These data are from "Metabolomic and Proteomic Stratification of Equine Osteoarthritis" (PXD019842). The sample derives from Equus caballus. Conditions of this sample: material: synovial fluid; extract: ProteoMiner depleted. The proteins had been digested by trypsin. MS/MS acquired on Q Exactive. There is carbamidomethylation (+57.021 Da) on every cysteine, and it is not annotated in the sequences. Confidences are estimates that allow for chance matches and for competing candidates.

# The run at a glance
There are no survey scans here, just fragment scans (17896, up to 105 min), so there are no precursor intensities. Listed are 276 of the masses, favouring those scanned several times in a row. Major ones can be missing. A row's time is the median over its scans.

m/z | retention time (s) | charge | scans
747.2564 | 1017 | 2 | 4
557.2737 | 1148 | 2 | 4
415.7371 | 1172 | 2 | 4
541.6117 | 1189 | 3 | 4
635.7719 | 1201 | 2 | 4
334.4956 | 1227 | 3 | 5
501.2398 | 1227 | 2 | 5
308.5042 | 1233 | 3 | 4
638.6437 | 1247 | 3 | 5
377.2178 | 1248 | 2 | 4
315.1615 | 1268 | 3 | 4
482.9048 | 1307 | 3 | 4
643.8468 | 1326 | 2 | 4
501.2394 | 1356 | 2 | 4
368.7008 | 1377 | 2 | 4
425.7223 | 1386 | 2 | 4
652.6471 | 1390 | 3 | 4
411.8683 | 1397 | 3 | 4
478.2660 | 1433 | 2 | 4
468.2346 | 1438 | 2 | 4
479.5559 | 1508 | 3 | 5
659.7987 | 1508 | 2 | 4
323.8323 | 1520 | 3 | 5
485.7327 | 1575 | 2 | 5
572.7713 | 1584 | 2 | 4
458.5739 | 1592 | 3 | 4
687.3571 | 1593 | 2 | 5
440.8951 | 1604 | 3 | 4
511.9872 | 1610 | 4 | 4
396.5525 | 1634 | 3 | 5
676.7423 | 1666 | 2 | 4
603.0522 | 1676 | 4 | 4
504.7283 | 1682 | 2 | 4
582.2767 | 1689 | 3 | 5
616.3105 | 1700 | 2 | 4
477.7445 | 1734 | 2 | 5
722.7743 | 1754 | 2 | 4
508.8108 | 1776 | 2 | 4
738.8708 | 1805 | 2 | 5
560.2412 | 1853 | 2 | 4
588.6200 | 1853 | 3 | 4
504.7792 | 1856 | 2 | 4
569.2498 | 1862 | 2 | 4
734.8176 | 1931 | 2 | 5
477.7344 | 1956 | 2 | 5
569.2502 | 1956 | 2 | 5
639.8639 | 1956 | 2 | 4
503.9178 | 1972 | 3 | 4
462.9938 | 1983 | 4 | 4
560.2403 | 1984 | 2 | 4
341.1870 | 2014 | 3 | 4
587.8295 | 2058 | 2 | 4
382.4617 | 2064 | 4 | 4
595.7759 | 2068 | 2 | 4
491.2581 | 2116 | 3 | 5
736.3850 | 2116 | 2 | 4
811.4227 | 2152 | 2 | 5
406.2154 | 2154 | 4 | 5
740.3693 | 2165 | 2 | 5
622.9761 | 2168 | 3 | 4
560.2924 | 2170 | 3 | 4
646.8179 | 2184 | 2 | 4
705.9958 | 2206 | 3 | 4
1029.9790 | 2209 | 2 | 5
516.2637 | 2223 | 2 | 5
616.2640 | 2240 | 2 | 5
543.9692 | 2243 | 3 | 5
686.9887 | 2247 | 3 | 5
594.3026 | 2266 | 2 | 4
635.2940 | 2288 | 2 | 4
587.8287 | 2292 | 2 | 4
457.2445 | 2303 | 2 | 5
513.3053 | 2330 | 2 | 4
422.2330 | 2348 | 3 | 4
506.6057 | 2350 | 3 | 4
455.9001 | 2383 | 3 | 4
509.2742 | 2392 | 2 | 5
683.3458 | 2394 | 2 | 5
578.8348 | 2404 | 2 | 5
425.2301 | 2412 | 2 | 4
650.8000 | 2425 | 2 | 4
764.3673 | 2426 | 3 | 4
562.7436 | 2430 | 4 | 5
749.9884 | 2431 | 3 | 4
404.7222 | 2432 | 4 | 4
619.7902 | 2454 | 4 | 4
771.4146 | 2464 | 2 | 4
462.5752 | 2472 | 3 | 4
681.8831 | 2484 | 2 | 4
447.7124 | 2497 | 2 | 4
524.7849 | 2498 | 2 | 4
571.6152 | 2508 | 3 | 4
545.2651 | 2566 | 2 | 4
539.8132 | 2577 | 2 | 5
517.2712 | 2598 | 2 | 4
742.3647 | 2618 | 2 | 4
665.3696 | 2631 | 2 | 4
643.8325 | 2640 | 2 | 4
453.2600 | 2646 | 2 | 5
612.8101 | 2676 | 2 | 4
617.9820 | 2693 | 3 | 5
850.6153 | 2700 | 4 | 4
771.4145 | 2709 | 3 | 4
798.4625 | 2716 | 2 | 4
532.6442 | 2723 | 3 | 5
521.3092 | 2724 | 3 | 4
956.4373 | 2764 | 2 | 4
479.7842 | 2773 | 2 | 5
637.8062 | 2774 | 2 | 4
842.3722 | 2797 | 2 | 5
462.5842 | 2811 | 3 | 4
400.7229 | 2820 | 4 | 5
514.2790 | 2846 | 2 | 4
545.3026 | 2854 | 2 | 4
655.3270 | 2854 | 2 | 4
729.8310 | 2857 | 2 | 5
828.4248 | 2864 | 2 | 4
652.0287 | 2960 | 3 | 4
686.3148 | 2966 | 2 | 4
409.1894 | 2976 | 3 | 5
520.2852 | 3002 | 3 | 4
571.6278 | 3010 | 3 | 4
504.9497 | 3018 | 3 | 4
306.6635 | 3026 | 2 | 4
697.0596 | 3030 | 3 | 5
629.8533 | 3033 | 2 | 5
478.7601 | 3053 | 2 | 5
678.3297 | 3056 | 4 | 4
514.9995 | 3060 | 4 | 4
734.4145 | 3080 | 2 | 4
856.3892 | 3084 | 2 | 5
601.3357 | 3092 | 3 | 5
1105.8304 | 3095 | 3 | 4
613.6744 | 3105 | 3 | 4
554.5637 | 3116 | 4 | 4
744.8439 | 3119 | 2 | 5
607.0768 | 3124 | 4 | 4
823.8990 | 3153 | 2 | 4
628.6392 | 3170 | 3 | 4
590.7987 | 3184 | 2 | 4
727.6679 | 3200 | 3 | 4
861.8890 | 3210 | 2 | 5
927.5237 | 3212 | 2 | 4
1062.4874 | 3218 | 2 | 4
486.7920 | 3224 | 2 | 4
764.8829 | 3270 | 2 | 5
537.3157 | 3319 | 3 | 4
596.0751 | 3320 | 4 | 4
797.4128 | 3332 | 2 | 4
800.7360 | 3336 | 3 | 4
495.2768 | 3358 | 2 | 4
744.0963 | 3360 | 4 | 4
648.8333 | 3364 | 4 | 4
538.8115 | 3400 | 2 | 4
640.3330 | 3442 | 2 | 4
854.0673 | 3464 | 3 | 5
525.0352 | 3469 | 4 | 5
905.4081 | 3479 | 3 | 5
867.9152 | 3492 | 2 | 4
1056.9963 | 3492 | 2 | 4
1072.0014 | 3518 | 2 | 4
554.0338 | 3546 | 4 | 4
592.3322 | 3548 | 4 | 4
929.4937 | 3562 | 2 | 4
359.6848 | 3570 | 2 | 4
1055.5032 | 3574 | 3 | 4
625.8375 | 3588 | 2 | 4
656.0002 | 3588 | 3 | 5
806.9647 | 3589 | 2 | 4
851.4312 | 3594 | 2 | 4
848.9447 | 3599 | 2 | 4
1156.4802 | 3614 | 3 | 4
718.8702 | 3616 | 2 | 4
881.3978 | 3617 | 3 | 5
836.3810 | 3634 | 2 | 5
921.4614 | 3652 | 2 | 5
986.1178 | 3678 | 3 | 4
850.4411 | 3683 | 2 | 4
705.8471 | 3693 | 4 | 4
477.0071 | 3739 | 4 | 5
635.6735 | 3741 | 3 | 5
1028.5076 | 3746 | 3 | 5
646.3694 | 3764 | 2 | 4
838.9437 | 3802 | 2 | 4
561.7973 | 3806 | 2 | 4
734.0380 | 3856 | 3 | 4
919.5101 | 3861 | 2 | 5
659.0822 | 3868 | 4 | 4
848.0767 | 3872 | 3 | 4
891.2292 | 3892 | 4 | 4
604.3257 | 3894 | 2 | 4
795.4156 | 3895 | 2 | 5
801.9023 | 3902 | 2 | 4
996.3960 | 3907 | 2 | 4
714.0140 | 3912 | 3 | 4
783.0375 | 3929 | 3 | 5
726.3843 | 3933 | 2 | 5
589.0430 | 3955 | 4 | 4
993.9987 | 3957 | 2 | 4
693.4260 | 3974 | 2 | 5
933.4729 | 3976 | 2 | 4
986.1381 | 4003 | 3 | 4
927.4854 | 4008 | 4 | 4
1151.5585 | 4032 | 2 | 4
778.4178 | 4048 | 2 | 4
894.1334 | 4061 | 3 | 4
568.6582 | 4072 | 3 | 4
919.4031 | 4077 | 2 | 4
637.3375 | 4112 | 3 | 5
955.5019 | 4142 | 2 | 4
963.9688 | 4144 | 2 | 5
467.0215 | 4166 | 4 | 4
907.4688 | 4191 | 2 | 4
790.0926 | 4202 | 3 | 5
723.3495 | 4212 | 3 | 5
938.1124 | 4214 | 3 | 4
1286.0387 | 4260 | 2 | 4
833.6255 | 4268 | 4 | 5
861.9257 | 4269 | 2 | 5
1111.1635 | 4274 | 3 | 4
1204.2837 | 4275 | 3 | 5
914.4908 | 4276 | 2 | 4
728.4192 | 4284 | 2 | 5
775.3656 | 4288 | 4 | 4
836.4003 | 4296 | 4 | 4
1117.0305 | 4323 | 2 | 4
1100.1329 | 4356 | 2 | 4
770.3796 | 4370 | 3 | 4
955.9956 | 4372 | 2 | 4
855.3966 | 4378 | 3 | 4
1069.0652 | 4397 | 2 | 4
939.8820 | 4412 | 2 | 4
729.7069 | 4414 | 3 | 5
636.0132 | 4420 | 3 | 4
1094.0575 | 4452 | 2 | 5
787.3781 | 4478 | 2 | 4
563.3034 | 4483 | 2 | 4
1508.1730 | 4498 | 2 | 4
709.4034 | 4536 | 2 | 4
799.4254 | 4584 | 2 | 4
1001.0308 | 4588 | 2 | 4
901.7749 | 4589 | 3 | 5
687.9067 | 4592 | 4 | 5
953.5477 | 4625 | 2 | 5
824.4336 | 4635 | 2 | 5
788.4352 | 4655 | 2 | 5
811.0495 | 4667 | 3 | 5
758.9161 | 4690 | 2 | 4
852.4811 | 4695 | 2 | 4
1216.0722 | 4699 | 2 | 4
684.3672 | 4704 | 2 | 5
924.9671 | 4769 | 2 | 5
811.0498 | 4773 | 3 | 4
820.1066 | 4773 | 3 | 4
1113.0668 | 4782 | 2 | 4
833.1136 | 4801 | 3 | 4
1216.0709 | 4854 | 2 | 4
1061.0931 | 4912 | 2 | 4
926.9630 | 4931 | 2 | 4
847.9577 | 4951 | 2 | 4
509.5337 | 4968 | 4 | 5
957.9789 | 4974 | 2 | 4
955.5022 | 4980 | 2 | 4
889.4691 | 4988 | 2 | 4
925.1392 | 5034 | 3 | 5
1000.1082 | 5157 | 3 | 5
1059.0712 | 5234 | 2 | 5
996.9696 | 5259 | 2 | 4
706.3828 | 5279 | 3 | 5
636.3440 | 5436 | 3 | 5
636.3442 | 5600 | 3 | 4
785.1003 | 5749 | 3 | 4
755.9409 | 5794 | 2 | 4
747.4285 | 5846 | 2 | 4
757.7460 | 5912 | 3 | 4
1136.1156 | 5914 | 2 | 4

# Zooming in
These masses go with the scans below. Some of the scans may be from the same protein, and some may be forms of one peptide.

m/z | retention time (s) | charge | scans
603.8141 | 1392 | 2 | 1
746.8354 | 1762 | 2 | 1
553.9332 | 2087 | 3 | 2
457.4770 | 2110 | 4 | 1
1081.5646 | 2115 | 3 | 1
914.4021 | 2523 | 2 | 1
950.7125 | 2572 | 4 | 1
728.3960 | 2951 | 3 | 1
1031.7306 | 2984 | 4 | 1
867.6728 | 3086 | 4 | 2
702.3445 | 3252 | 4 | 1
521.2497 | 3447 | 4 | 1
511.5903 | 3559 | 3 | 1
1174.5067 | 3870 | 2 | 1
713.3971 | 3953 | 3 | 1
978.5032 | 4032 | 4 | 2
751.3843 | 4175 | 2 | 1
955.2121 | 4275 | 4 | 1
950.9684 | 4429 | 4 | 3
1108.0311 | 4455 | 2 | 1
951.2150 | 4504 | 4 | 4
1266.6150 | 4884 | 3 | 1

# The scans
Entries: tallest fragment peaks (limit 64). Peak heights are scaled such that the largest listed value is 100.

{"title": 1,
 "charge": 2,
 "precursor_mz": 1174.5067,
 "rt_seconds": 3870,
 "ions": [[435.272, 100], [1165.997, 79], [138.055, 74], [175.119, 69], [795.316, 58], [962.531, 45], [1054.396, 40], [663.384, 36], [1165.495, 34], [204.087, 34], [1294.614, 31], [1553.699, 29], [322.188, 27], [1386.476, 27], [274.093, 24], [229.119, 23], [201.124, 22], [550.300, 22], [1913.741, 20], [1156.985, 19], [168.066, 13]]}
Peptide call: EVVNSEDGSDCGDAVELDLFR, carrying a sodium ion in place of a proton (+21.982 Da) at an undetermined site
Estimated confidence: tentative, 40%
Other contenders: none in contention
Matched peaks: 175.119 y1 | 201.124 a2 | 229.119 b2 | 322.188 y2 | 435.272 y3 | 550.300 y4 | 663.384 y5 | 795.316 b7 | 962.531 y8 | 1054.396 b10 | 1165.495 prec-H2O++ | 1165.997 prec-NH3++ | 1294.614 y11 | 1386.476 b13 | 1553.699 y14 | 1913.741 b18

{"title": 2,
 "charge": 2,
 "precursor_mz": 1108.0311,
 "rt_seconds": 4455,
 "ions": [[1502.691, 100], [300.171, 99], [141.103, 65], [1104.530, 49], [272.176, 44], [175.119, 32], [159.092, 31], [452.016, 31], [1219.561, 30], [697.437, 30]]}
Peptide call: LWLEGNPWDCSCPLQALR
Estimated confidence: fairly confident, 90%
Other contenders: none in contention
Matched peaks: 159.092 immonium W | 175.119 y1 | 272.176 a2 | 300.171 b2 | 697.437 y6 | 1104.530 y9 | 1219.561 y10 | 1502.691 y12

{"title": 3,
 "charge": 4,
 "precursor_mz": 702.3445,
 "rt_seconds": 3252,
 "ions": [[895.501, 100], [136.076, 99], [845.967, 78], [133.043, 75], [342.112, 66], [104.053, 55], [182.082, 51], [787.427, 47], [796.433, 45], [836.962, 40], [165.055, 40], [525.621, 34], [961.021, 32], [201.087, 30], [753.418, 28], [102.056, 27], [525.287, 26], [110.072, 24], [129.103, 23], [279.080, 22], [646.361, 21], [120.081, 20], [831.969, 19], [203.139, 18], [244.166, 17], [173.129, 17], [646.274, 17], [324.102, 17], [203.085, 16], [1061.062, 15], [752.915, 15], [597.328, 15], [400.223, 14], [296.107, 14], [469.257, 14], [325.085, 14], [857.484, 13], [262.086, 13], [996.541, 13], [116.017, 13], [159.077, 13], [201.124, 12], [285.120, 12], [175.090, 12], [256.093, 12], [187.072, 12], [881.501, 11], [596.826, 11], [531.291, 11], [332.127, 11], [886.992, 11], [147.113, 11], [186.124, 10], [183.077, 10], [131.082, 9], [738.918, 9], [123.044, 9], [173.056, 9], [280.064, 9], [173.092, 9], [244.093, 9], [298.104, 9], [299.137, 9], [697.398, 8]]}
Peptide call: SIDRLSGKPTHVNVSVVMAEADGTCY
Estimated confidence: confident, 99%
Other contenders: none in contention
Matched peaks: 102.056 immonium E | 104.053 immonium M | 110.072 immonium H | 131.082 internal GT-CO | 133.043 immonium C(cam) | 136.076 immonium Y | 159.077 internal GT | 173.056 internal DG | 173.092 internal AE-CO | 173.129 a2 | 175.090 internal MA-CO | 182.082 y1 | 183.077 internal AE-H2O | 186.124 internal GK | 187.072 internal AD | 201.087 internal AE | 201.124 b2 | 203.085 internal MA | 244.093 internal ADG | 262.086 internal TC | 324.102 y2-H2O | 332.127 internal MAE | 342.112 y2 | 469.257 b13+++ | 531.291 b15+++ | 596.826 b11++ | 597.328 b11++ isotope | 646.361 b12++ | 752.915 b14++ | 787.427 b15-H2O++ | 796.433 b15++ | 836.962 b16-H2O++ | 845.967 b16++ | 857.484 b8 | 886.992 b17-NH3++ | 895.501 b17++ | 961.021 b18++ | 996.541 b19++ | 1061.062 b20++

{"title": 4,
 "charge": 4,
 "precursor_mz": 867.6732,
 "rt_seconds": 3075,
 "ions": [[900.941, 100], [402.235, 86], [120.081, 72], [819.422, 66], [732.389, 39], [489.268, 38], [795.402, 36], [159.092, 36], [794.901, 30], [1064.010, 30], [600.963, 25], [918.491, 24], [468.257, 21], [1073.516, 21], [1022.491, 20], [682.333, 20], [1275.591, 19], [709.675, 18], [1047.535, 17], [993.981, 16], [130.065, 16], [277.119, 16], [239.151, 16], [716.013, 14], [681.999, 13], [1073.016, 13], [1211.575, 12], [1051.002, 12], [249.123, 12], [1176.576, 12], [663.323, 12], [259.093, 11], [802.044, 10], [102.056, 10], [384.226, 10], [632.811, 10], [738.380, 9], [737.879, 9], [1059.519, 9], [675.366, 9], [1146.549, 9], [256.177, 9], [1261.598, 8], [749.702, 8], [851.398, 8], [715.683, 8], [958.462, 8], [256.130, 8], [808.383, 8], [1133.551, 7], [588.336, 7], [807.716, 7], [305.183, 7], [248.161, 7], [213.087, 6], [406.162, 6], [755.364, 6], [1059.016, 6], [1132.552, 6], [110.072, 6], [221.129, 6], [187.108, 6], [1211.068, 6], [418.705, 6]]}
Peptide call: VRPDSSGHGNTRPINPDWGTFEEVSGSVSPGTK
Estimated confidence: confident, 99%
Other contenders: none in contention
Matched peaks: 102.056 immonium E | 110.072 immonium H | 120.081 immonium F | 159.092 immonium W | 187.108 internal VS | 213.087 internal PD | 221.129 internal TF-CO | 239.151 b2-NH3 | 248.161 y2 | 249.123 internal TF | 256.130 internal PGT | 256.177 b2 | 259.093 internal EE | 277.119 internal FE | 305.183 y3 | 384.226 y4-H2O | 402.235 y4 | 406.162 internal FEE | 418.705 b8++ | 468.257 b4 | 489.268 y5 | 588.336 y6 | 600.963 b17+++ | 632.811 b12++ | 675.366 y7 | 681.999 b19+++ | 682.333 b19+++ isotope | 715.683 b20+++ | 716.013 b20+++ isotope | 732.389 y8 | 737.879 b14++ | 738.380 b14++ isotope | 794.901 b15++ | 795.402 b15++ isotope | 807.716 b22+++ | 819.422 y9 | 900.941 b17++ | 918.491 y10 | 993.981 b18++ | 1022.491 b19++ | 1047.535 y11 | 1064.010 b20-H2O++ | 1073.016 b20++ | 1073.516 b20++ isotope | 1146.549 b21++ | 1176.576 y12 | 1211.068 b22++ | 1211.575 b22++ isotope | 1275.591 b23++

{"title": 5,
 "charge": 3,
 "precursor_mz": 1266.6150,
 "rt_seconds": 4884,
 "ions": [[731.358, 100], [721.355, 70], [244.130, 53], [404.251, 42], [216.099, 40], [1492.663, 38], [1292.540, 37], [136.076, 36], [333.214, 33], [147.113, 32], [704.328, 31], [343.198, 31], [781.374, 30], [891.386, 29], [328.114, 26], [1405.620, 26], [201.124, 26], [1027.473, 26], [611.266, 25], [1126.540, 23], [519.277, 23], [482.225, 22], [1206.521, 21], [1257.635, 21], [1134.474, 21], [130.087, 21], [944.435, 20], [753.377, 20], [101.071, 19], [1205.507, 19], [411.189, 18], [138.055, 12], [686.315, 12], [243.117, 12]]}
Peptide call: SGVVTNYPPSEAEGLYTVISQLSLSADQCPDDASVK
Estimated confidence: fairly confident, 90%
Other contenders: none in contention
Matched peaks: 101.071 immonium Q | 130.087 y1-NH3 | 136.076 immonium Y | 147.113 y1 | 201.124 internal VT | 216.099 internal TN | 244.130 b3 | 328.114 internal PDD | 333.214 y3 | 343.198 b4 | 404.251 y4 | 411.189 internal PPSE | 482.225 internal PPSEA | 519.277 y5 | 611.266 internal PPSEAE | 704.328 b7-NH3 | 721.355 b7 | 731.358 y7 | 891.386 y8 | 1134.474 y10 | 1205.507 y11 | 1206.521 y11 isotope | 1292.540 y12 | 1405.620 y13 | 1492.663 y14

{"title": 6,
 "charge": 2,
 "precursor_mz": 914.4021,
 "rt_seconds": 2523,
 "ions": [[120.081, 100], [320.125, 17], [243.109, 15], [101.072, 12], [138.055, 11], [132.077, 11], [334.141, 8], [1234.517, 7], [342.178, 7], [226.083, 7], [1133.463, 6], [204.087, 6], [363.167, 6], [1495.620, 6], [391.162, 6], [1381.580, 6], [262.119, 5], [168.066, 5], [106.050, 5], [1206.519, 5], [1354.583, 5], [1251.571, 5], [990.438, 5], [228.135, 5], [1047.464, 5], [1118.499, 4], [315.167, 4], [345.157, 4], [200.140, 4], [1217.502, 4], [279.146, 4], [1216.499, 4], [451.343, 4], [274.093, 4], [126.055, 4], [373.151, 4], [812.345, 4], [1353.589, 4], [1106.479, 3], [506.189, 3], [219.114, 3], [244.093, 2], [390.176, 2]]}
Peptide call: GDFADAGNRDNTFNQVS
Estimated confidence: confident, 99%
Other contenders: none in contention
Matched peaks: 101.072 immonium Q | 106.050 y1 | 120.081 immonium F | 200.140 internal QV-CO | 219.114 internal FA | 228.135 internal QV | 243.109 internal NQ | 244.093 internal DAG | 262.119 internal FN | 315.167 y3-H2O | 320.125 b3 | 334.141 internal DFA | 342.178 internal NQV | 363.167 a4 | 373.151 b4-H2O | 390.176 internal FNQ | 391.162 b4 | 506.189 b5 | 812.345 b15++ | 1133.463 b11 | 1206.519 a12 | 1216.499 b12-H2O | 1217.502 b12-H2O isotope | 1234.517 b12 | 1251.571 y11 | 1353.589 a13 | 1354.583 a13 isotope | 1381.580 b13 | 1495.620 b14

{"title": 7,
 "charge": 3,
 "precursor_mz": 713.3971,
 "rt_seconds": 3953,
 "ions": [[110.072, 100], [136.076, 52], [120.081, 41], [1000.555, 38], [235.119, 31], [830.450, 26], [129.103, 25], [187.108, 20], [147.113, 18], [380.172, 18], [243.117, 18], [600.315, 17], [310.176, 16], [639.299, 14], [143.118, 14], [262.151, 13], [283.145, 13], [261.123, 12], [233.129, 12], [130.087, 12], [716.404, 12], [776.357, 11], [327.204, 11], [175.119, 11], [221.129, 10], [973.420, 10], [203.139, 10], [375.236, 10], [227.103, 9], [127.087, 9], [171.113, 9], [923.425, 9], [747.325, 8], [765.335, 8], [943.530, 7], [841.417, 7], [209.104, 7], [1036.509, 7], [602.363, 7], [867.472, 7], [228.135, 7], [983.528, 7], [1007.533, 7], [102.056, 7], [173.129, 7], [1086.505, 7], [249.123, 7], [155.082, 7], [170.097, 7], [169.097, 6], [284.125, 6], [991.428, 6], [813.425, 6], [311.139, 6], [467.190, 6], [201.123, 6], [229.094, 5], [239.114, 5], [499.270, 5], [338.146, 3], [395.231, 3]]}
Peptide call: TFLHTPGLASLGLNNNLLSR
Estimated confidence: confident, 99%
Other contenders: none in contention
Matched peaks: 110.072 immonium H | 120.081 immonium F | 127.087 internal PG-CO | 143.118 internal GL-CO | 155.082 internal PG | 171.113 internal GL | 173.129 internal SL-CO | 175.119 y1 | 201.123 internal SL | 221.129 a2 | 228.135 internal LN | 229.094 internal NN | 239.114 internal HT | 249.123 b2 | 262.151 y2 | 375.236 y3 | 499.270 b4 | 600.315 b5 | 602.363 y5 | 716.404 y6 | 813.425 y7-NH3 | 830.450 y7 | 867.472 b8 | 943.530 y8 | 983.528 y9-NH3 | 1000.555 y9 | 1007.533 b10-H2O
Looks chimeric with: HPYFYGPELLFHAEEYK [z=3] - 147.113 y1 | 235.119 b2 | 310.176 y2 | 639.299 y5 | 765.335 b6 | 776.357 y6 | 923.425 y7 | 991.428 b8 | 1036.509 y8

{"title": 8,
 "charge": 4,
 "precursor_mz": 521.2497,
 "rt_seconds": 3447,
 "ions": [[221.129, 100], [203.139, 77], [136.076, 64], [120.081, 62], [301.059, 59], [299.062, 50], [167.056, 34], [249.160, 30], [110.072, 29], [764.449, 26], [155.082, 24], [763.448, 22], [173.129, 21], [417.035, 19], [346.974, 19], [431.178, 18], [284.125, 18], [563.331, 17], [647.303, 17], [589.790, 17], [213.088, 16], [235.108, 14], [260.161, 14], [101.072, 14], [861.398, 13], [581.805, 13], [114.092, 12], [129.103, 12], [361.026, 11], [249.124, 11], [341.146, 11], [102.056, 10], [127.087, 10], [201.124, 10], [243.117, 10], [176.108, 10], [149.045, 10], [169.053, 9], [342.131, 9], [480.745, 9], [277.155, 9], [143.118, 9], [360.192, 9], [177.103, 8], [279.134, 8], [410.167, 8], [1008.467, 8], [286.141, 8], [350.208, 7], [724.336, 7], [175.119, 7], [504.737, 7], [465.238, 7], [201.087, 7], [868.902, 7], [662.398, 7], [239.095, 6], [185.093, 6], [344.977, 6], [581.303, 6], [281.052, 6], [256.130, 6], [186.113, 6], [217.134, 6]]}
Peptide call: TFPGEGSLDGLFHRHPDEA
Estimated confidence: fairly confident, 90%
Other contenders: none in contention
Matched peaks: 102.056 immonium E | 110.072 immonium H | 120.081 immonium F | 201.087 y2-H2O | 221.129 a2 | 249.124 b2 | 284.125 internal PGE | 286.141 internal LDG | 341.146 internal PGEG | 342.131 internal PDE | 431.178 y4 | 504.737 y8++ | 589.790 y10++ | 647.303 y11++ | 724.336 y6 | 861.398 y7 | 868.902 y16++ | 1008.467 y8

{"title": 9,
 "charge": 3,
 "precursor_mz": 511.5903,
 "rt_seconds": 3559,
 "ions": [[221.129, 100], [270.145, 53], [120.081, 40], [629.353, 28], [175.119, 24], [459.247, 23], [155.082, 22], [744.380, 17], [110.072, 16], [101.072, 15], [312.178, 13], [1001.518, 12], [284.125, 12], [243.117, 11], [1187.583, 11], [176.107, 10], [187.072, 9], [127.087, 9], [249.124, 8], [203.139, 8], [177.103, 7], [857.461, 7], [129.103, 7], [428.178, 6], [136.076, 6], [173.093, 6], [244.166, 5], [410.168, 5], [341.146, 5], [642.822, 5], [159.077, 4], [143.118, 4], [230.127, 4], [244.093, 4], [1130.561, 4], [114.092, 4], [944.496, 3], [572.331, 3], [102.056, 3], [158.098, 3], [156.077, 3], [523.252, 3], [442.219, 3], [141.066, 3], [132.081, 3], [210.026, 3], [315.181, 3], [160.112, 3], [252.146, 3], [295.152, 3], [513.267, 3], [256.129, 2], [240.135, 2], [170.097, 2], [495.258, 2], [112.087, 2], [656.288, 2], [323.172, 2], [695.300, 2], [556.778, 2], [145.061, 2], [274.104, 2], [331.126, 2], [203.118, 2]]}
Against scan 8, the neutral mass is about 549.22 Da lighter. Recurring here: that scan's b2. Shifted by that mass, divided by the ion's charge: that scan's y6 to 175.119 (y1 here), y7 to 312.178 (y2 here), y8 to 459.247 (y3 here), y8++ to 230.127 (y3++ here), y10++ to 315.181 (y5++ here).
Peptide call: TFPGEGSLDGLFHR
Estimated confidence: confident, 99%
Other contenders: none in contention
Matched peaks: 102.056 immonium E | 110.072 immonium H | 112.087 immonium R-NH3 | 120.081 immonium F | 127.087 internal PG-CO | 145.061 internal GS | 155.082 internal PG | 159.077 internal GE-CO | 175.119 y1 | 187.072 internal GE | 221.129 a2 | 230.127 y3++ | 244.093 internal GEG | 249.124 b2 | 274.104 internal EGS | 284.125 internal PGE | 295.152 y2-NH3 | 312.178 y2 | 315.181 y5++ | 331.126 internal GEGS | 341.146 internal PGEG | 428.178 internal PGEGS | 442.219 y3-NH3 | 459.247 y3 | 556.778 y10-H2O++ | 572.331 y4 | 629.353 y5 | 642.822 y12++ | 744.380 y6 | 857.461 y7 | 944.496 y8 | 1001.518 y9 | 1130.561 y10 | 1187.583 y11

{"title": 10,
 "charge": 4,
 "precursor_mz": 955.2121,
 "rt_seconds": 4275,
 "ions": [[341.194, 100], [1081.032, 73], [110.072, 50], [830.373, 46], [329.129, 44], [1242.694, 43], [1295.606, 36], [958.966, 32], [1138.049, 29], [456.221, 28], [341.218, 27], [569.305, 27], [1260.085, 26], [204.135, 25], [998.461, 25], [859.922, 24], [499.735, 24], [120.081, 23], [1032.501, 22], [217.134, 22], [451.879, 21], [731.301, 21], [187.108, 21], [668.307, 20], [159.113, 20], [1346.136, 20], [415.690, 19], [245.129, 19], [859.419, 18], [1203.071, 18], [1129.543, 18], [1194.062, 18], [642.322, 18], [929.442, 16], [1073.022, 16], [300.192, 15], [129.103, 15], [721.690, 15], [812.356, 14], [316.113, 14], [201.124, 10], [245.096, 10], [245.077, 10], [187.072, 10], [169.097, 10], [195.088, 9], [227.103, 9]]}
Peptide call: VSN[+0.9840]GAGPM[+15.9949]VVSLVADENPFAQGALRSEDCFILDHGK
Estimated confidence: tentative, 55%
Other contenders: VSN[+0.9840]GAGP[+15.9949]MVVSLVADENPFAQGALRSEDCFILDHGK - doubtful, 30%
These differ only in where the modification sits.
Matched peaks for the leading candidate: 110.072 immonium H | 120.081 immonium F | 129.103 y1-H2O | 159.113 a2 | 169.097 b2-H2O | 187.072 internal AD | 187.108 b2 | 195.088 internal HG | 201.124 internal SL | 204.135 y2 | 217.134 internal PF-CO | 245.077 internal DE | 245.096 internal PM[+15.9949] | 245.129 internal PF | 300.192 internal VSL | 316.113 internal ADE | 341.194 y3 | 456.221 y4 | 569.305 y5 | 731.301 b8 | 812.356 b9-H2O | 830.373 b9 | 859.419 y15++ | 859.922 y15++ isotope | 929.442 b10 | 958.966 y17++ | 998.461 b11-H2O | 1032.501 y18++ | 1081.032 y19++ | 1138.049 y20++ | 1194.062 y21-NH3++ | 1260.085 y22++ | 1295.606 y23++

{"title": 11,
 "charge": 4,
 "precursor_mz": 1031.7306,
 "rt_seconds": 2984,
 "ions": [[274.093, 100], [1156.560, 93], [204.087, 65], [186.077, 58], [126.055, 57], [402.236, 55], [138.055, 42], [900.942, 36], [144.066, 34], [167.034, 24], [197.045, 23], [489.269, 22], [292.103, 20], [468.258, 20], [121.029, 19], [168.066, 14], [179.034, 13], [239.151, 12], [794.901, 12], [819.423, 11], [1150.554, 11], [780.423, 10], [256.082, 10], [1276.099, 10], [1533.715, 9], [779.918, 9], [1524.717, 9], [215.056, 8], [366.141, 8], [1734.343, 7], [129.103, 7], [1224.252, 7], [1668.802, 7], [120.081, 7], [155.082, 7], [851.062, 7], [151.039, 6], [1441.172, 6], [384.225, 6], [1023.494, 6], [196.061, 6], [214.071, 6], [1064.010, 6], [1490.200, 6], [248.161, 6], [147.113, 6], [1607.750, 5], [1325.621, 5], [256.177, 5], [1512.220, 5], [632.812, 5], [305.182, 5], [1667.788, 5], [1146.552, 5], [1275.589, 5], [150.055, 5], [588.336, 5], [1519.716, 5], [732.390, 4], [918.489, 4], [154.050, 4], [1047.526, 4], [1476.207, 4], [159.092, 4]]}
Peptide call: VRPDSSGHGNTRPINPDWGTFEEVSGSVSPGTK, carrying O-linked sugar of composition HexNAc1Hex1NeuAc1 (+656.228 Da) at an undetermined site
Estimated confidence: fairly confident, 90%
Other contenders: none in contention
Matched peaks: 120.081 b2-NH3++ | 129.103 y1-H2O | 138.055 HexNAc fragment oxonium | 144.066 HexNAc fragment oxonium | 147.113 y1 | 155.082 internal PG | 159.092 immonium W | 168.066 HexNAc-2H2O oxonium | 186.077 HexNAc-H2O oxonium | 204.087 HexNAc oxonium | 239.151 b2-NH3 | 248.161 y2 | 256.177 b2 | 274.093 NeuAc-H2O oxonium | 292.103 NeuAc oxonium | 305.182 y3 | 366.141 HexHexNAc oxonium | 384.225 y4-H2O | 402.236 y4 | 468.258 b4 | 489.269 y5 | 588.336 y6 | 632.812 b12++ | 732.390 y8 | 794.901 b15++ | 819.423 y9 | 900.942 b17++ | 918.489 y10 | 1047.526 y11 | 1064.010 b20-H2O++ | 1146.552 b21++ | 1156.560 Y0+++ | 1224.252 Y1+++ | 1275.589 b23++ | 1276.099 b23++ isotope | 1490.200 b28++ | 1524.717 b29-H2O++ | 1533.715 b29++ | 1667.788 y16 | 1668.802 y16 isotope | 1734.343 Y0++

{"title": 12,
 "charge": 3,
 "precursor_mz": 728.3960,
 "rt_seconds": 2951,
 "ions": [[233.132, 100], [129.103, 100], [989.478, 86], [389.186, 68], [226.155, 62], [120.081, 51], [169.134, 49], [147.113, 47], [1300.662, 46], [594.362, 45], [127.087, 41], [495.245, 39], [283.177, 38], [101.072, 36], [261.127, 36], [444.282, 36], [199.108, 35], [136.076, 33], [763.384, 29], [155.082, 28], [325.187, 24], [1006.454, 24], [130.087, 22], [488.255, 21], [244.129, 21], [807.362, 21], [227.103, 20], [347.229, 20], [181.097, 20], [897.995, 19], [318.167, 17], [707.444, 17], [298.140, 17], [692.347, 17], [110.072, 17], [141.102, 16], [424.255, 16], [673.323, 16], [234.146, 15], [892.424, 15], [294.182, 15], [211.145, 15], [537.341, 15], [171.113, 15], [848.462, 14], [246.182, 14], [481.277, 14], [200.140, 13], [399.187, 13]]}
Peptide call: M[+15.9949]LQVLGPKPTLPEATEDTVK
Estimated confidence: confident, 99%
Other contenders: none in contention
Matched peaks: 101.072 immonium Q | 129.103 y1-H2O | 130.087 y1-NH3 | 147.113 y1 | 233.132 a2 | 246.182 y2 | 261.127 b2 | 283.177 internal GPK | 298.140 internal PEA | 325.187 b3-CH4SO | 347.229 y3 | 389.186 b3 | 399.187 internal PEAT | 424.255 b4-CH4SO | 488.255 b4 | 495.245 y9++ | 537.341 b5-CH4SO | 594.362 b6-CH4SO | 692.347 y6 | 763.384 y7 | 848.462 y16++ | 892.424 y8 | 897.995 y17++ | 989.478 y9 | 1300.662 y12

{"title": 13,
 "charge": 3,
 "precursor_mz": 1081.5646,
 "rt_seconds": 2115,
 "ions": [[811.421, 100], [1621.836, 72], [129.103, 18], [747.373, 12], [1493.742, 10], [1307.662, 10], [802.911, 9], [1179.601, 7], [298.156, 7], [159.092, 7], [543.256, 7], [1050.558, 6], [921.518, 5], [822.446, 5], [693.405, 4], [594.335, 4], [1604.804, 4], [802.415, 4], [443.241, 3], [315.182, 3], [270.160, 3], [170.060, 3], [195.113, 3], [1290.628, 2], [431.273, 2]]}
Peptide call: unassigned

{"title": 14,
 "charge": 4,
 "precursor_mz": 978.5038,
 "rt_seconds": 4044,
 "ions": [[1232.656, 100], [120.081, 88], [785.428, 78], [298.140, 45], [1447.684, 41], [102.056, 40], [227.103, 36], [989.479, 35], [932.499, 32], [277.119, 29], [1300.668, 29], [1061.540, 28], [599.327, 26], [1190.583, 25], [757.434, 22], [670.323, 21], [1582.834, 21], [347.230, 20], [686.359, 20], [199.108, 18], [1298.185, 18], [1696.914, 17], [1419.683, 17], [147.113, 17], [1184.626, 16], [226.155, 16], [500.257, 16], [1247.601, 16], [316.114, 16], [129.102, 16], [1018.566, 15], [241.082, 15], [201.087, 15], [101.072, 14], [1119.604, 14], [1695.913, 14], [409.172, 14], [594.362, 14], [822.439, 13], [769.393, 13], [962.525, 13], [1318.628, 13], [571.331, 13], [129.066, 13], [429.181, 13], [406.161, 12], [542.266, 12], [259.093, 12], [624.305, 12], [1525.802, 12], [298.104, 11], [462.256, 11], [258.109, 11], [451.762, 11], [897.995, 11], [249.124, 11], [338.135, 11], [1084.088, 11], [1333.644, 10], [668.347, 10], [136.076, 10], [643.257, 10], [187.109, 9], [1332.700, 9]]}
Relative to scan 12, the neutral mass is about 1727.82 Da heavier. Recurring here: that scan's y1, y3, y9, y12 and y17++.
Peptide call: SGRAQVSVFEEGAEPEAMLQVLGPKPTLPEATEDTVK
Estimated confidence: confident, 99%
Other contenders: none in contention
Matched peaks: 101.072 immonium Q | 102.056 immonium E | 120.081 immonium F | 129.066 internal GA | 129.102 y1-H2O | 147.113 y1 | 187.109 internal VS | 199.108 internal PT | 201.087 internal AE | 226.155 internal PK | 227.103 internal EP | 241.082 internal EE-H2O | 249.124 internal FE-CO | 258.109 internal EGA | 259.093 internal EE | 277.119 internal FE | 298.104 internal EEG-H2O | 298.140 internal AEP | 316.114 internal EEG | 347.230 y3 | 406.161 internal FEE | 429.181 internal PEAM | 462.256 y4 | 500.257 b5 | 542.266 internal PEAML | 571.331 a6 | 599.327 b6 | 624.305 b12++ | 643.257 internal PEATED | 668.347 b7-H2O | 670.323 internal PEAMLQ | 686.359 b7 | 757.434 a8 | 785.428 b8 | 897.995 y17++ | 932.499 b9 | 989.479 y9 | 1018.566 y19++ | 1061.540 b10 | 1084.088 y20++ | 1119.604 y21++ | 1190.583 b11 | 1232.656 y23++ | 1247.601 b12 | 1300.668 y12 | 1332.700 y25++ | 1419.683 a14 | 1447.684 b14 | 1525.802 y14 | 1582.834 y15 | 1695.913 y16 | 1696.914 y16 isotope

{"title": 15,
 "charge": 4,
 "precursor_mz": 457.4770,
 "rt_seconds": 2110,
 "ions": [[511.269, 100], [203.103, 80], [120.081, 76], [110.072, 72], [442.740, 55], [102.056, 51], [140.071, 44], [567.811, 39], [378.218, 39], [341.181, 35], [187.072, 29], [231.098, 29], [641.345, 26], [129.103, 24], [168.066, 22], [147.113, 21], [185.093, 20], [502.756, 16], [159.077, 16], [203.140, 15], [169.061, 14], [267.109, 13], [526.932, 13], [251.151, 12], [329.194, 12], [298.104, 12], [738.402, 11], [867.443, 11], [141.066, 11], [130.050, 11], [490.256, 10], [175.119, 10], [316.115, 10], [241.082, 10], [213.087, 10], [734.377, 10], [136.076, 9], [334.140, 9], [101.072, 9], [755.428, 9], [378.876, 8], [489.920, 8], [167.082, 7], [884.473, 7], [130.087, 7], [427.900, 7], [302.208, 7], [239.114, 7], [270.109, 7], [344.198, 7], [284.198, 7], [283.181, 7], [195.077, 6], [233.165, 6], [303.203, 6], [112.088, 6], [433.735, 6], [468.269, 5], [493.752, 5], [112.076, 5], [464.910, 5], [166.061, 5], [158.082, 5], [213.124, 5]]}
Peptide call: TEEGEFLHEGGGVRGPR
Estimated confidence: confident, 99%
Other contenders: none in contention
Matched peaks: 102.056 immonium E | 110.072 immonium H | 112.088 immonium R-NH3 | 120.081 immonium F | 159.077 internal EG-CO | 169.061 internal EG-H2O | 175.119 y1 | 187.072 internal EG | 203.103 a2 | 213.087 b2-H2O | 231.098 b2 | 239.114 internal HE-CO | 251.151 internal LH | 267.109 internal HE | 298.104 internal EEG-H2O | 316.115 internal EEG | 329.194 y3 | 334.140 internal GEF | 341.181 y10+++ | 378.218 y8++ | 378.876 y11+++ | 427.900 y12+++ | 433.735 y9-H2O++ | 442.740 y9++ | 468.269 y4-NH3 | 489.920 y14+++ | 490.256 y14+++ isotope | 502.756 y10-NH3++ | 511.269 y10++ | 567.811 y11++ | 641.345 y12++ | 734.377 y14++ | 738.402 y8-NH3 | 755.428 y8 | 867.443 y9-NH3 | 884.473 y9

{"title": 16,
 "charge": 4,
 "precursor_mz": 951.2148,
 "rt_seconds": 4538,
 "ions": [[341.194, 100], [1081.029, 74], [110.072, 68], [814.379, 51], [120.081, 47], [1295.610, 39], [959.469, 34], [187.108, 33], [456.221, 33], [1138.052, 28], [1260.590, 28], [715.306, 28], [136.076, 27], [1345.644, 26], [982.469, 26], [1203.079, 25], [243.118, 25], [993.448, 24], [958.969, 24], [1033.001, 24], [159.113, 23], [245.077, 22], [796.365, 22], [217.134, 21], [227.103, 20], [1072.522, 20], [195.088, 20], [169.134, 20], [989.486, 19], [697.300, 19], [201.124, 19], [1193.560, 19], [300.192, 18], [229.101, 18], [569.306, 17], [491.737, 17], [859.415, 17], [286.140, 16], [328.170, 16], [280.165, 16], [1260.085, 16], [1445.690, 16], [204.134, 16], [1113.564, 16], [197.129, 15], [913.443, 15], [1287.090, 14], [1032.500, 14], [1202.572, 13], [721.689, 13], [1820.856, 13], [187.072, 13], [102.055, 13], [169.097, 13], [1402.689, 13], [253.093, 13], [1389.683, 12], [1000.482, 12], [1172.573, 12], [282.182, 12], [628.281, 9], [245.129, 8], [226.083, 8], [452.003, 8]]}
Peptide call: VSN[+0.9840]GAGPMVVSLVADENPFAQGALRSEDCFILDHGK
Estimated confidence: fairly confident, 90%
Other contenders: none in contention
Matched peaks: 102.055 immonium E | 110.072 immonium H | 120.081 immonium F | 159.113 a2 | 169.097 b2-H2O | 187.072 internal AD | 187.108 b2 | 195.088 internal HG | 201.124 internal SL | 204.134 y2 | 217.134 internal PF-CO | 229.101 internal PM | 245.077 internal DE | 245.129 internal PF | 253.093 internal DH | 282.182 internal VSL-H2O | 286.140 internal VAD | 300.192 internal VSL | 328.170 internal PMV | 341.194 y3 | 456.221 y4 | 569.306 y5 | 697.300 b8-H2O | 715.306 b8 | 796.365 b9-H2O | 814.379 b9 | 859.415 y15++ | 913.443 b10 | 958.969 y17++ | 959.469 y17++ isotope | 982.469 b11-H2O | 989.486 y8 | 1000.482 b11 | 1032.500 y18++ | 1033.001 y18++ isotope | 1072.522 y19-NH3++ | 1081.029 y19++ | 1113.564 b12 | 1138.052 y20++ | 1193.560 y21-H2O++ | 1202.572 y21++ | 1203.079 y21++ isotope | 1260.085 y22++ | 1260.590 y22++ isotope | 1287.090 y23-NH3++ | 1295.610 y23++

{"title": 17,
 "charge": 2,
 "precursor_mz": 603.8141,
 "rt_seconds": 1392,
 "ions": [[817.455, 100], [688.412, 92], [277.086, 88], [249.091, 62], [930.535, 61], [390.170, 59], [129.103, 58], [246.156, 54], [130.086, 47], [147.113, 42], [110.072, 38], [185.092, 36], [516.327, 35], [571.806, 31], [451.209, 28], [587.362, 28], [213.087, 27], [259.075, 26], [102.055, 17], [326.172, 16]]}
Peptide call: M[+15.9949]ELETAGRVGK
Estimated confidence: confident, 99%
Other contenders: none in contention
Matched peaks: 102.055 immonium E | 129.103 y1-H2O | 130.086 y1-NH3 | 147.113 y1 | 213.087 b2-CH4SO | 249.091 a2 | 259.075 b2-H2O | 277.086 b2 | 326.172 b3-CH4SO | 390.170 b3 | 516.327 y5 | 587.362 y6 | 688.412 y7 | 817.455 y8 | 930.535 y9

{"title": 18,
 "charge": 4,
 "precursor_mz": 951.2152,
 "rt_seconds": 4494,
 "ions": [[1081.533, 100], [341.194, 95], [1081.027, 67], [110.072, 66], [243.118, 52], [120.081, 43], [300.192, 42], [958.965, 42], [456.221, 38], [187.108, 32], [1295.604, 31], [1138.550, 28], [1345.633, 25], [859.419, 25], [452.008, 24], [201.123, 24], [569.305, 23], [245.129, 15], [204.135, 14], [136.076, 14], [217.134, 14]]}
Peptide call: VSN[+0.9840]GAGPMVVSLVADENPFAQGALRSEDCFILDHGK
Estimated confidence: doubtful, 20%
Other contenders: VSNGAGPMVVSLVADEN[+0.9840]PFAQGALRSEDCFILDHGK - doubtful, 15%
These differ only in where the modification sits.
Matched peaks for the leading candidate: 110.072 immonium H | 120.081 immonium F | 187.108 b2 | 201.123 internal SL | 204.135 y2 | 217.134 internal PF-CO | 245.129 internal PF | 300.192 internal VSL | 341.194 y3 | 456.221 y4 | 569.305 y5 | 859.419 y15++ | 958.965 y17++ | 1081.027 y19++ | 1081.533 y19++ isotope | 1295.604 y23++

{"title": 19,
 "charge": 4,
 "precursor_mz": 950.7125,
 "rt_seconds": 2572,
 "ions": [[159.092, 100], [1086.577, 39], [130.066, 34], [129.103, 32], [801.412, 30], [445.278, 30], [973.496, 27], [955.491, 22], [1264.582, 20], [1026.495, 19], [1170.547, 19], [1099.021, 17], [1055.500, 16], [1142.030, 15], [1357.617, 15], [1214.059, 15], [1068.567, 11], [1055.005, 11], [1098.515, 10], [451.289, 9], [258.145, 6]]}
Peptide call: KPGSSGTLSASIWTSGSSGPGSASTRHPGSSEPGSDGLQK
Estimated confidence: fairly confident, 90%
Other contenders: none in contention
Matched peaks: 129.103 y1-H2O | 159.092 immonium W | 258.145 y2-NH3 | 445.278 y4 | 801.412 y8 | 955.491 b11-H2O | 973.496 b11 | 1026.495 y21++ | 1055.005 y22++ | 1055.500 y22++ isotope | 1068.567 b12-H2O | 1086.577 b12 | 1098.515 y23++ | 1099.021 y23++ isotope | 1142.030 y24++ | 1170.547 y25++ | 1214.059 y26++ | 1264.582 y27++ | 1357.617 y28++

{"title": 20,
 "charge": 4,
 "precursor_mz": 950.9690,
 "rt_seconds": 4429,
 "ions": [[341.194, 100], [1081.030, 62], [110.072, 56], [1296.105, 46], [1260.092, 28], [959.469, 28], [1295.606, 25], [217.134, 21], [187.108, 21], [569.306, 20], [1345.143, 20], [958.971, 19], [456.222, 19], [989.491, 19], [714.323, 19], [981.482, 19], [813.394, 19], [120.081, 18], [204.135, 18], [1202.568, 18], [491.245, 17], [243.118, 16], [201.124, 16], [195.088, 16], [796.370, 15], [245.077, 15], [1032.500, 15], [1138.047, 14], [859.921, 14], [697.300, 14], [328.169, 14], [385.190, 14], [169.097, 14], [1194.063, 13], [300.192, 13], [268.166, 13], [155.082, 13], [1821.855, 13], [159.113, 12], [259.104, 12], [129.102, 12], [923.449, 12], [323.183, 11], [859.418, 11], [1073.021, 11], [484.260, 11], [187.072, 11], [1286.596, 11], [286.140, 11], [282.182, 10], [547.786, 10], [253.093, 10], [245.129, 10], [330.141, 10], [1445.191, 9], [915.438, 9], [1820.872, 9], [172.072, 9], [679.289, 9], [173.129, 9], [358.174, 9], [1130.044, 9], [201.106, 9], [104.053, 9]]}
Against scan 16, this peptide measures about 0.98 Da lighter. The peaks in common include scan 16's y15++, y17++, y18++, y19++, y20++, y21++, y22++ and y23++. Moved by the same mass: scan 16's b8 to 714.323, b9 to 813.394.
Peptide call: VSNGAGPMVVSLVADENPFAQGALRSEDCFILDHGK
Estimated confidence: confident, 99%
Other contenders: none in contention
Matched peaks: 104.053 immonium M | 110.072 immonium H | 120.081 immonium F | 129.102 y1-H2O | 155.082 internal GP | 159.113 a2 | 169.097 b2-H2O | 172.072 internal NG | 173.129 internal SL-CO | 187.072 internal AD | 187.108 b2 | 195.088 internal HG | 201.124 internal SL | 204.135 y2 | 217.134 internal PF-CO | 245.077 internal DE | 245.129 internal PF | 253.093 internal DH | 259.104 internal SNG | 282.182 internal VSL-H2O | 286.140 internal VAD | 300.192 internal VSL | 323.183 y3-H2O | 328.169 internal PMV | 330.141 internal SNGA | 341.194 y3 | 358.174 b4 | 385.190 internal GPMV | 456.222 y4 | 569.306 y5 | 697.300 b8-NH3 | 714.323 b8 | 796.370 b9-NH3 | 813.394 b9 | 859.418 y15++ | 859.921 y15++ isotope | 923.449 y16++ | 958.971 y17++ | 959.469 y17++ isotope | 981.482 b11-H2O | 989.491 y8 | 1032.500 y18++ | 1081.030 y19++ | 1138.047 y20++ | 1194.063 y21-NH3++ | 1202.568 y21++ | 1260.092 y22++ | 1286.596 y23-H2O++ | 1295.606 y23++ | 1296.105 y23++ isotope | 1345.143 y24++ | 1445.191 y26++

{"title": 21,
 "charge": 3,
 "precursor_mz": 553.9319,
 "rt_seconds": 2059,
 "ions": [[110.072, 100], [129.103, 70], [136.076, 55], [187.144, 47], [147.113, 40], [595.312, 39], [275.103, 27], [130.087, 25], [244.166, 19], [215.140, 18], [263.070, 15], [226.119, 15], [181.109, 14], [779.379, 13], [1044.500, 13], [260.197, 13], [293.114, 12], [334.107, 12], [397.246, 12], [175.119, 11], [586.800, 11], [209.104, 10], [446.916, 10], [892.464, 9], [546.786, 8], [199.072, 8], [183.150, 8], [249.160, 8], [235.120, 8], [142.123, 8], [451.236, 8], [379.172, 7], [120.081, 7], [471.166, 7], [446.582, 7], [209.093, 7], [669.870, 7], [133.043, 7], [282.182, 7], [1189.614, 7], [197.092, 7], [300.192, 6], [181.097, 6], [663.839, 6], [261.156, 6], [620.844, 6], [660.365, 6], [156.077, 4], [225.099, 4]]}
Peptide call: M[+15.9949]DAHPPRLFACSNK
Estimated confidence: fairly confident, 90%
Other contenders: none in contention
Matched peaks: 110.072 immonium H | 120.081 immonium F | 129.103 y1-H2O | 130.087 y1-NH3 | 133.043 immonium C(cam) | 147.113 y1 | 199.072 b2-CH4SO | 261.156 y2 | 263.070 b2 | 334.107 b3 | 471.166 b4 | 546.786 y9++ | 586.800 y10-NH3++ | 595.312 y10++ | 663.839 y11++ | 1189.614 y10

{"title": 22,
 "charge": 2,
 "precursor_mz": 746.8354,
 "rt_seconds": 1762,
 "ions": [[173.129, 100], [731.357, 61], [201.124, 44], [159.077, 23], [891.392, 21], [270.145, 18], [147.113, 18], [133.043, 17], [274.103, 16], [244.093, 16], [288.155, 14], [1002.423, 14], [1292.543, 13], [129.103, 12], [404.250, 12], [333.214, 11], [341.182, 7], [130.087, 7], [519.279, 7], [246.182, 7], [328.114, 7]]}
Relative to scan 5, this peptide measures about 2305.17 Da lighter. Recurring here: that scan's y1, y3, y4, y5, y7, y8 and y12.
Peptide call: SLSADQCPDDASVK
Estimated confidence: confident, 99%
Other contenders: none in contention
Matched peaks: 129.103 y1-H2O | 130.087 y1-NH3 | 133.043 immonium C(cam) | 147.113 y1 | 159.077 internal SA | 173.129 a2 | 201.124 b2 | 244.093 internal DQ | 246.182 y2 | 270.145 b3-H2O | 274.103 internal SAD | 288.155 b3 | 328.114 internal PDD | 333.214 y3 | 341.182 b4-H2O | 404.250 y4 | 519.279 y5 | 731.357 y7 | 891.392 y8 | 1002.423 y9-NH3 | 1292.543 y12

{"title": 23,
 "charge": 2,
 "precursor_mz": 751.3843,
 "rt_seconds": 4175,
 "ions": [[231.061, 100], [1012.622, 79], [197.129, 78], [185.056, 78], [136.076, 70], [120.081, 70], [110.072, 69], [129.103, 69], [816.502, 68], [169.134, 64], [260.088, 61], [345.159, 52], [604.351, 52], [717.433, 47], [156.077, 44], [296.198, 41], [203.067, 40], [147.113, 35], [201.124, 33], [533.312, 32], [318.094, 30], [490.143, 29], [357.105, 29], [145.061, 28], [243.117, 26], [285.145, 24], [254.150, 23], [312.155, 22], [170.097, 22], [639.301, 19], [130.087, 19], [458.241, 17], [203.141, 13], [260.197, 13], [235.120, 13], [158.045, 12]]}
Peptide call: N[+0.9840]DSGDPVVIACLIK
Estimated confidence: confident, 98%
Other contenders: none in contention
Matched peaks: 129.103 y1-H2O | 130.087 y1-NH3 | 147.113 y1 | 203.067 a2 | 231.061 b2 | 260.088 internal DSG | 260.197 y2 | 296.198 internal PVV | 312.155 internal DPV | 318.094 b3 | 345.159 internal IAC | 357.105 b4-H2O | 458.241 internal IACL | 490.143 b5 | 533.312 y4 | 604.351 y5 | 717.433 y6 | 816.502 y7 | 1012.622 y9

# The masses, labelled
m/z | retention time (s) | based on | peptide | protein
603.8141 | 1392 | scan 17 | M[+15.9949]ELETAGRVGK | FGA
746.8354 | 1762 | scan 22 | SLSADQCPDDASVK | Ig-like domain-containing protein (H9GZV1)
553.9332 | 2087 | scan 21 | M[+15.9949]DAHPPRLFACSNK | GSN
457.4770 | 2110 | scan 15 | TEEGEFLHEGGGVRGPR | FGA
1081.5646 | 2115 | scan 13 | no label | -
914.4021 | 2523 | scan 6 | GDFADAGNRDNTFNQVS | FGA
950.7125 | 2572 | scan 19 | KPGSSGTLSASIWTSGSSGPGSASTRHPGSSEPGSDGLQK | FGA
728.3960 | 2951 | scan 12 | M[+15.9949]LQVLGPKPTLPEATEDTVK | GSN
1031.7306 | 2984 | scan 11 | VRPDSSGHGNTRPINPDWGTFEEVSGSVSPGTK plus O-linked sugar of composition HexNAc1Hex1NeuAc1 (+656.228 Da), site not determined | FGA
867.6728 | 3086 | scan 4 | VRPDSSGHGNTRPINPDWGTFEEVSGSVSPGTK | FGA
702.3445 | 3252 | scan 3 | SIDRLSGKPTHVNVSVVMAEADGTCY | Ig-like domain-containing protein (H9GZV1)
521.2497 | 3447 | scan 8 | TFPGEGSLDGLFHRHPDEA | FGA
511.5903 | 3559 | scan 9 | TFPGEGSLDGLFHR | FGA
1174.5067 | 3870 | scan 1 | EVVNSEDGSDCGDAVELDLFR with a sodium ion in place of a proton (+21.982 Da) (unlocalised) (only a guess) | FGA, if the peptide is right
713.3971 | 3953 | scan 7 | TFLHTPGLASLGLNNNLLSR | IGFALS
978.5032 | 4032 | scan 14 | SGRAQVSVFEEGAEPEAMLQVLGPKPTLPEATEDTVK | GSN
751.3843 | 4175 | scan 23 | N[+0.9840]DSGDPVVIACLIK | Ig-like domain-containing protein (H9GZV1)
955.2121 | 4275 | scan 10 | VSN[+0.9840]GAGPM[+15.9949]VVSLVADENPFAQGALRSEDCFILDHGK (site uncertain) | GSN
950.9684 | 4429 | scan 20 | VSNGAGPMVVSLVADENPFAQGALRSEDCFILDHGK | GSN
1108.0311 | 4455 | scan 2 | LWLEGNPWDCSCPLQALR | IGFALS
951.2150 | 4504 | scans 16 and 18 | VSN[+0.9840]GAGPMVVSLVADENPFAQGALRSEDCFILDHGK | GSN
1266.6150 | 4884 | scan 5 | SGVVTNYPPSEAEGLYTVISQLSLSADQCPDDASVK | Ig-like domain-containing protein (H9GZV1)

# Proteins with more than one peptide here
- Scans 2 and 7: 2 peptides of Insulin-like growth factor-binding protein complex acid labile subunit (IGFALS, A0A3Q2LBE4). These scans cover residues 379-398 and 769-786 of its 843 residues.
- Scans 3, 5, 22 and 23: 4 peptides of Ig-like domain-containing protein (H9GZV1). These scans cover residues 32-45, 63-98 and 337-362 of its 362 residues.
- Scans 4, 6, 8, 9, 11, 15, 17 and 19: 7 peptides of Fibrinogen alpha chain (FGA, A0A3Q2HTG2). These scans cover residues 19-35, 112-128, 256-266, 425-464, 499-531 and 608-626 of its 733 residues. Scan 1 may belong here too.
- Scans 10, 12, 14, 16, 20 and 21: 4 peptides of Gelsolin (GSN, Q28372). These scans cover residues 202-238, 252-287 and 611-624 of its 731 residues. Scan 18 may belong here too.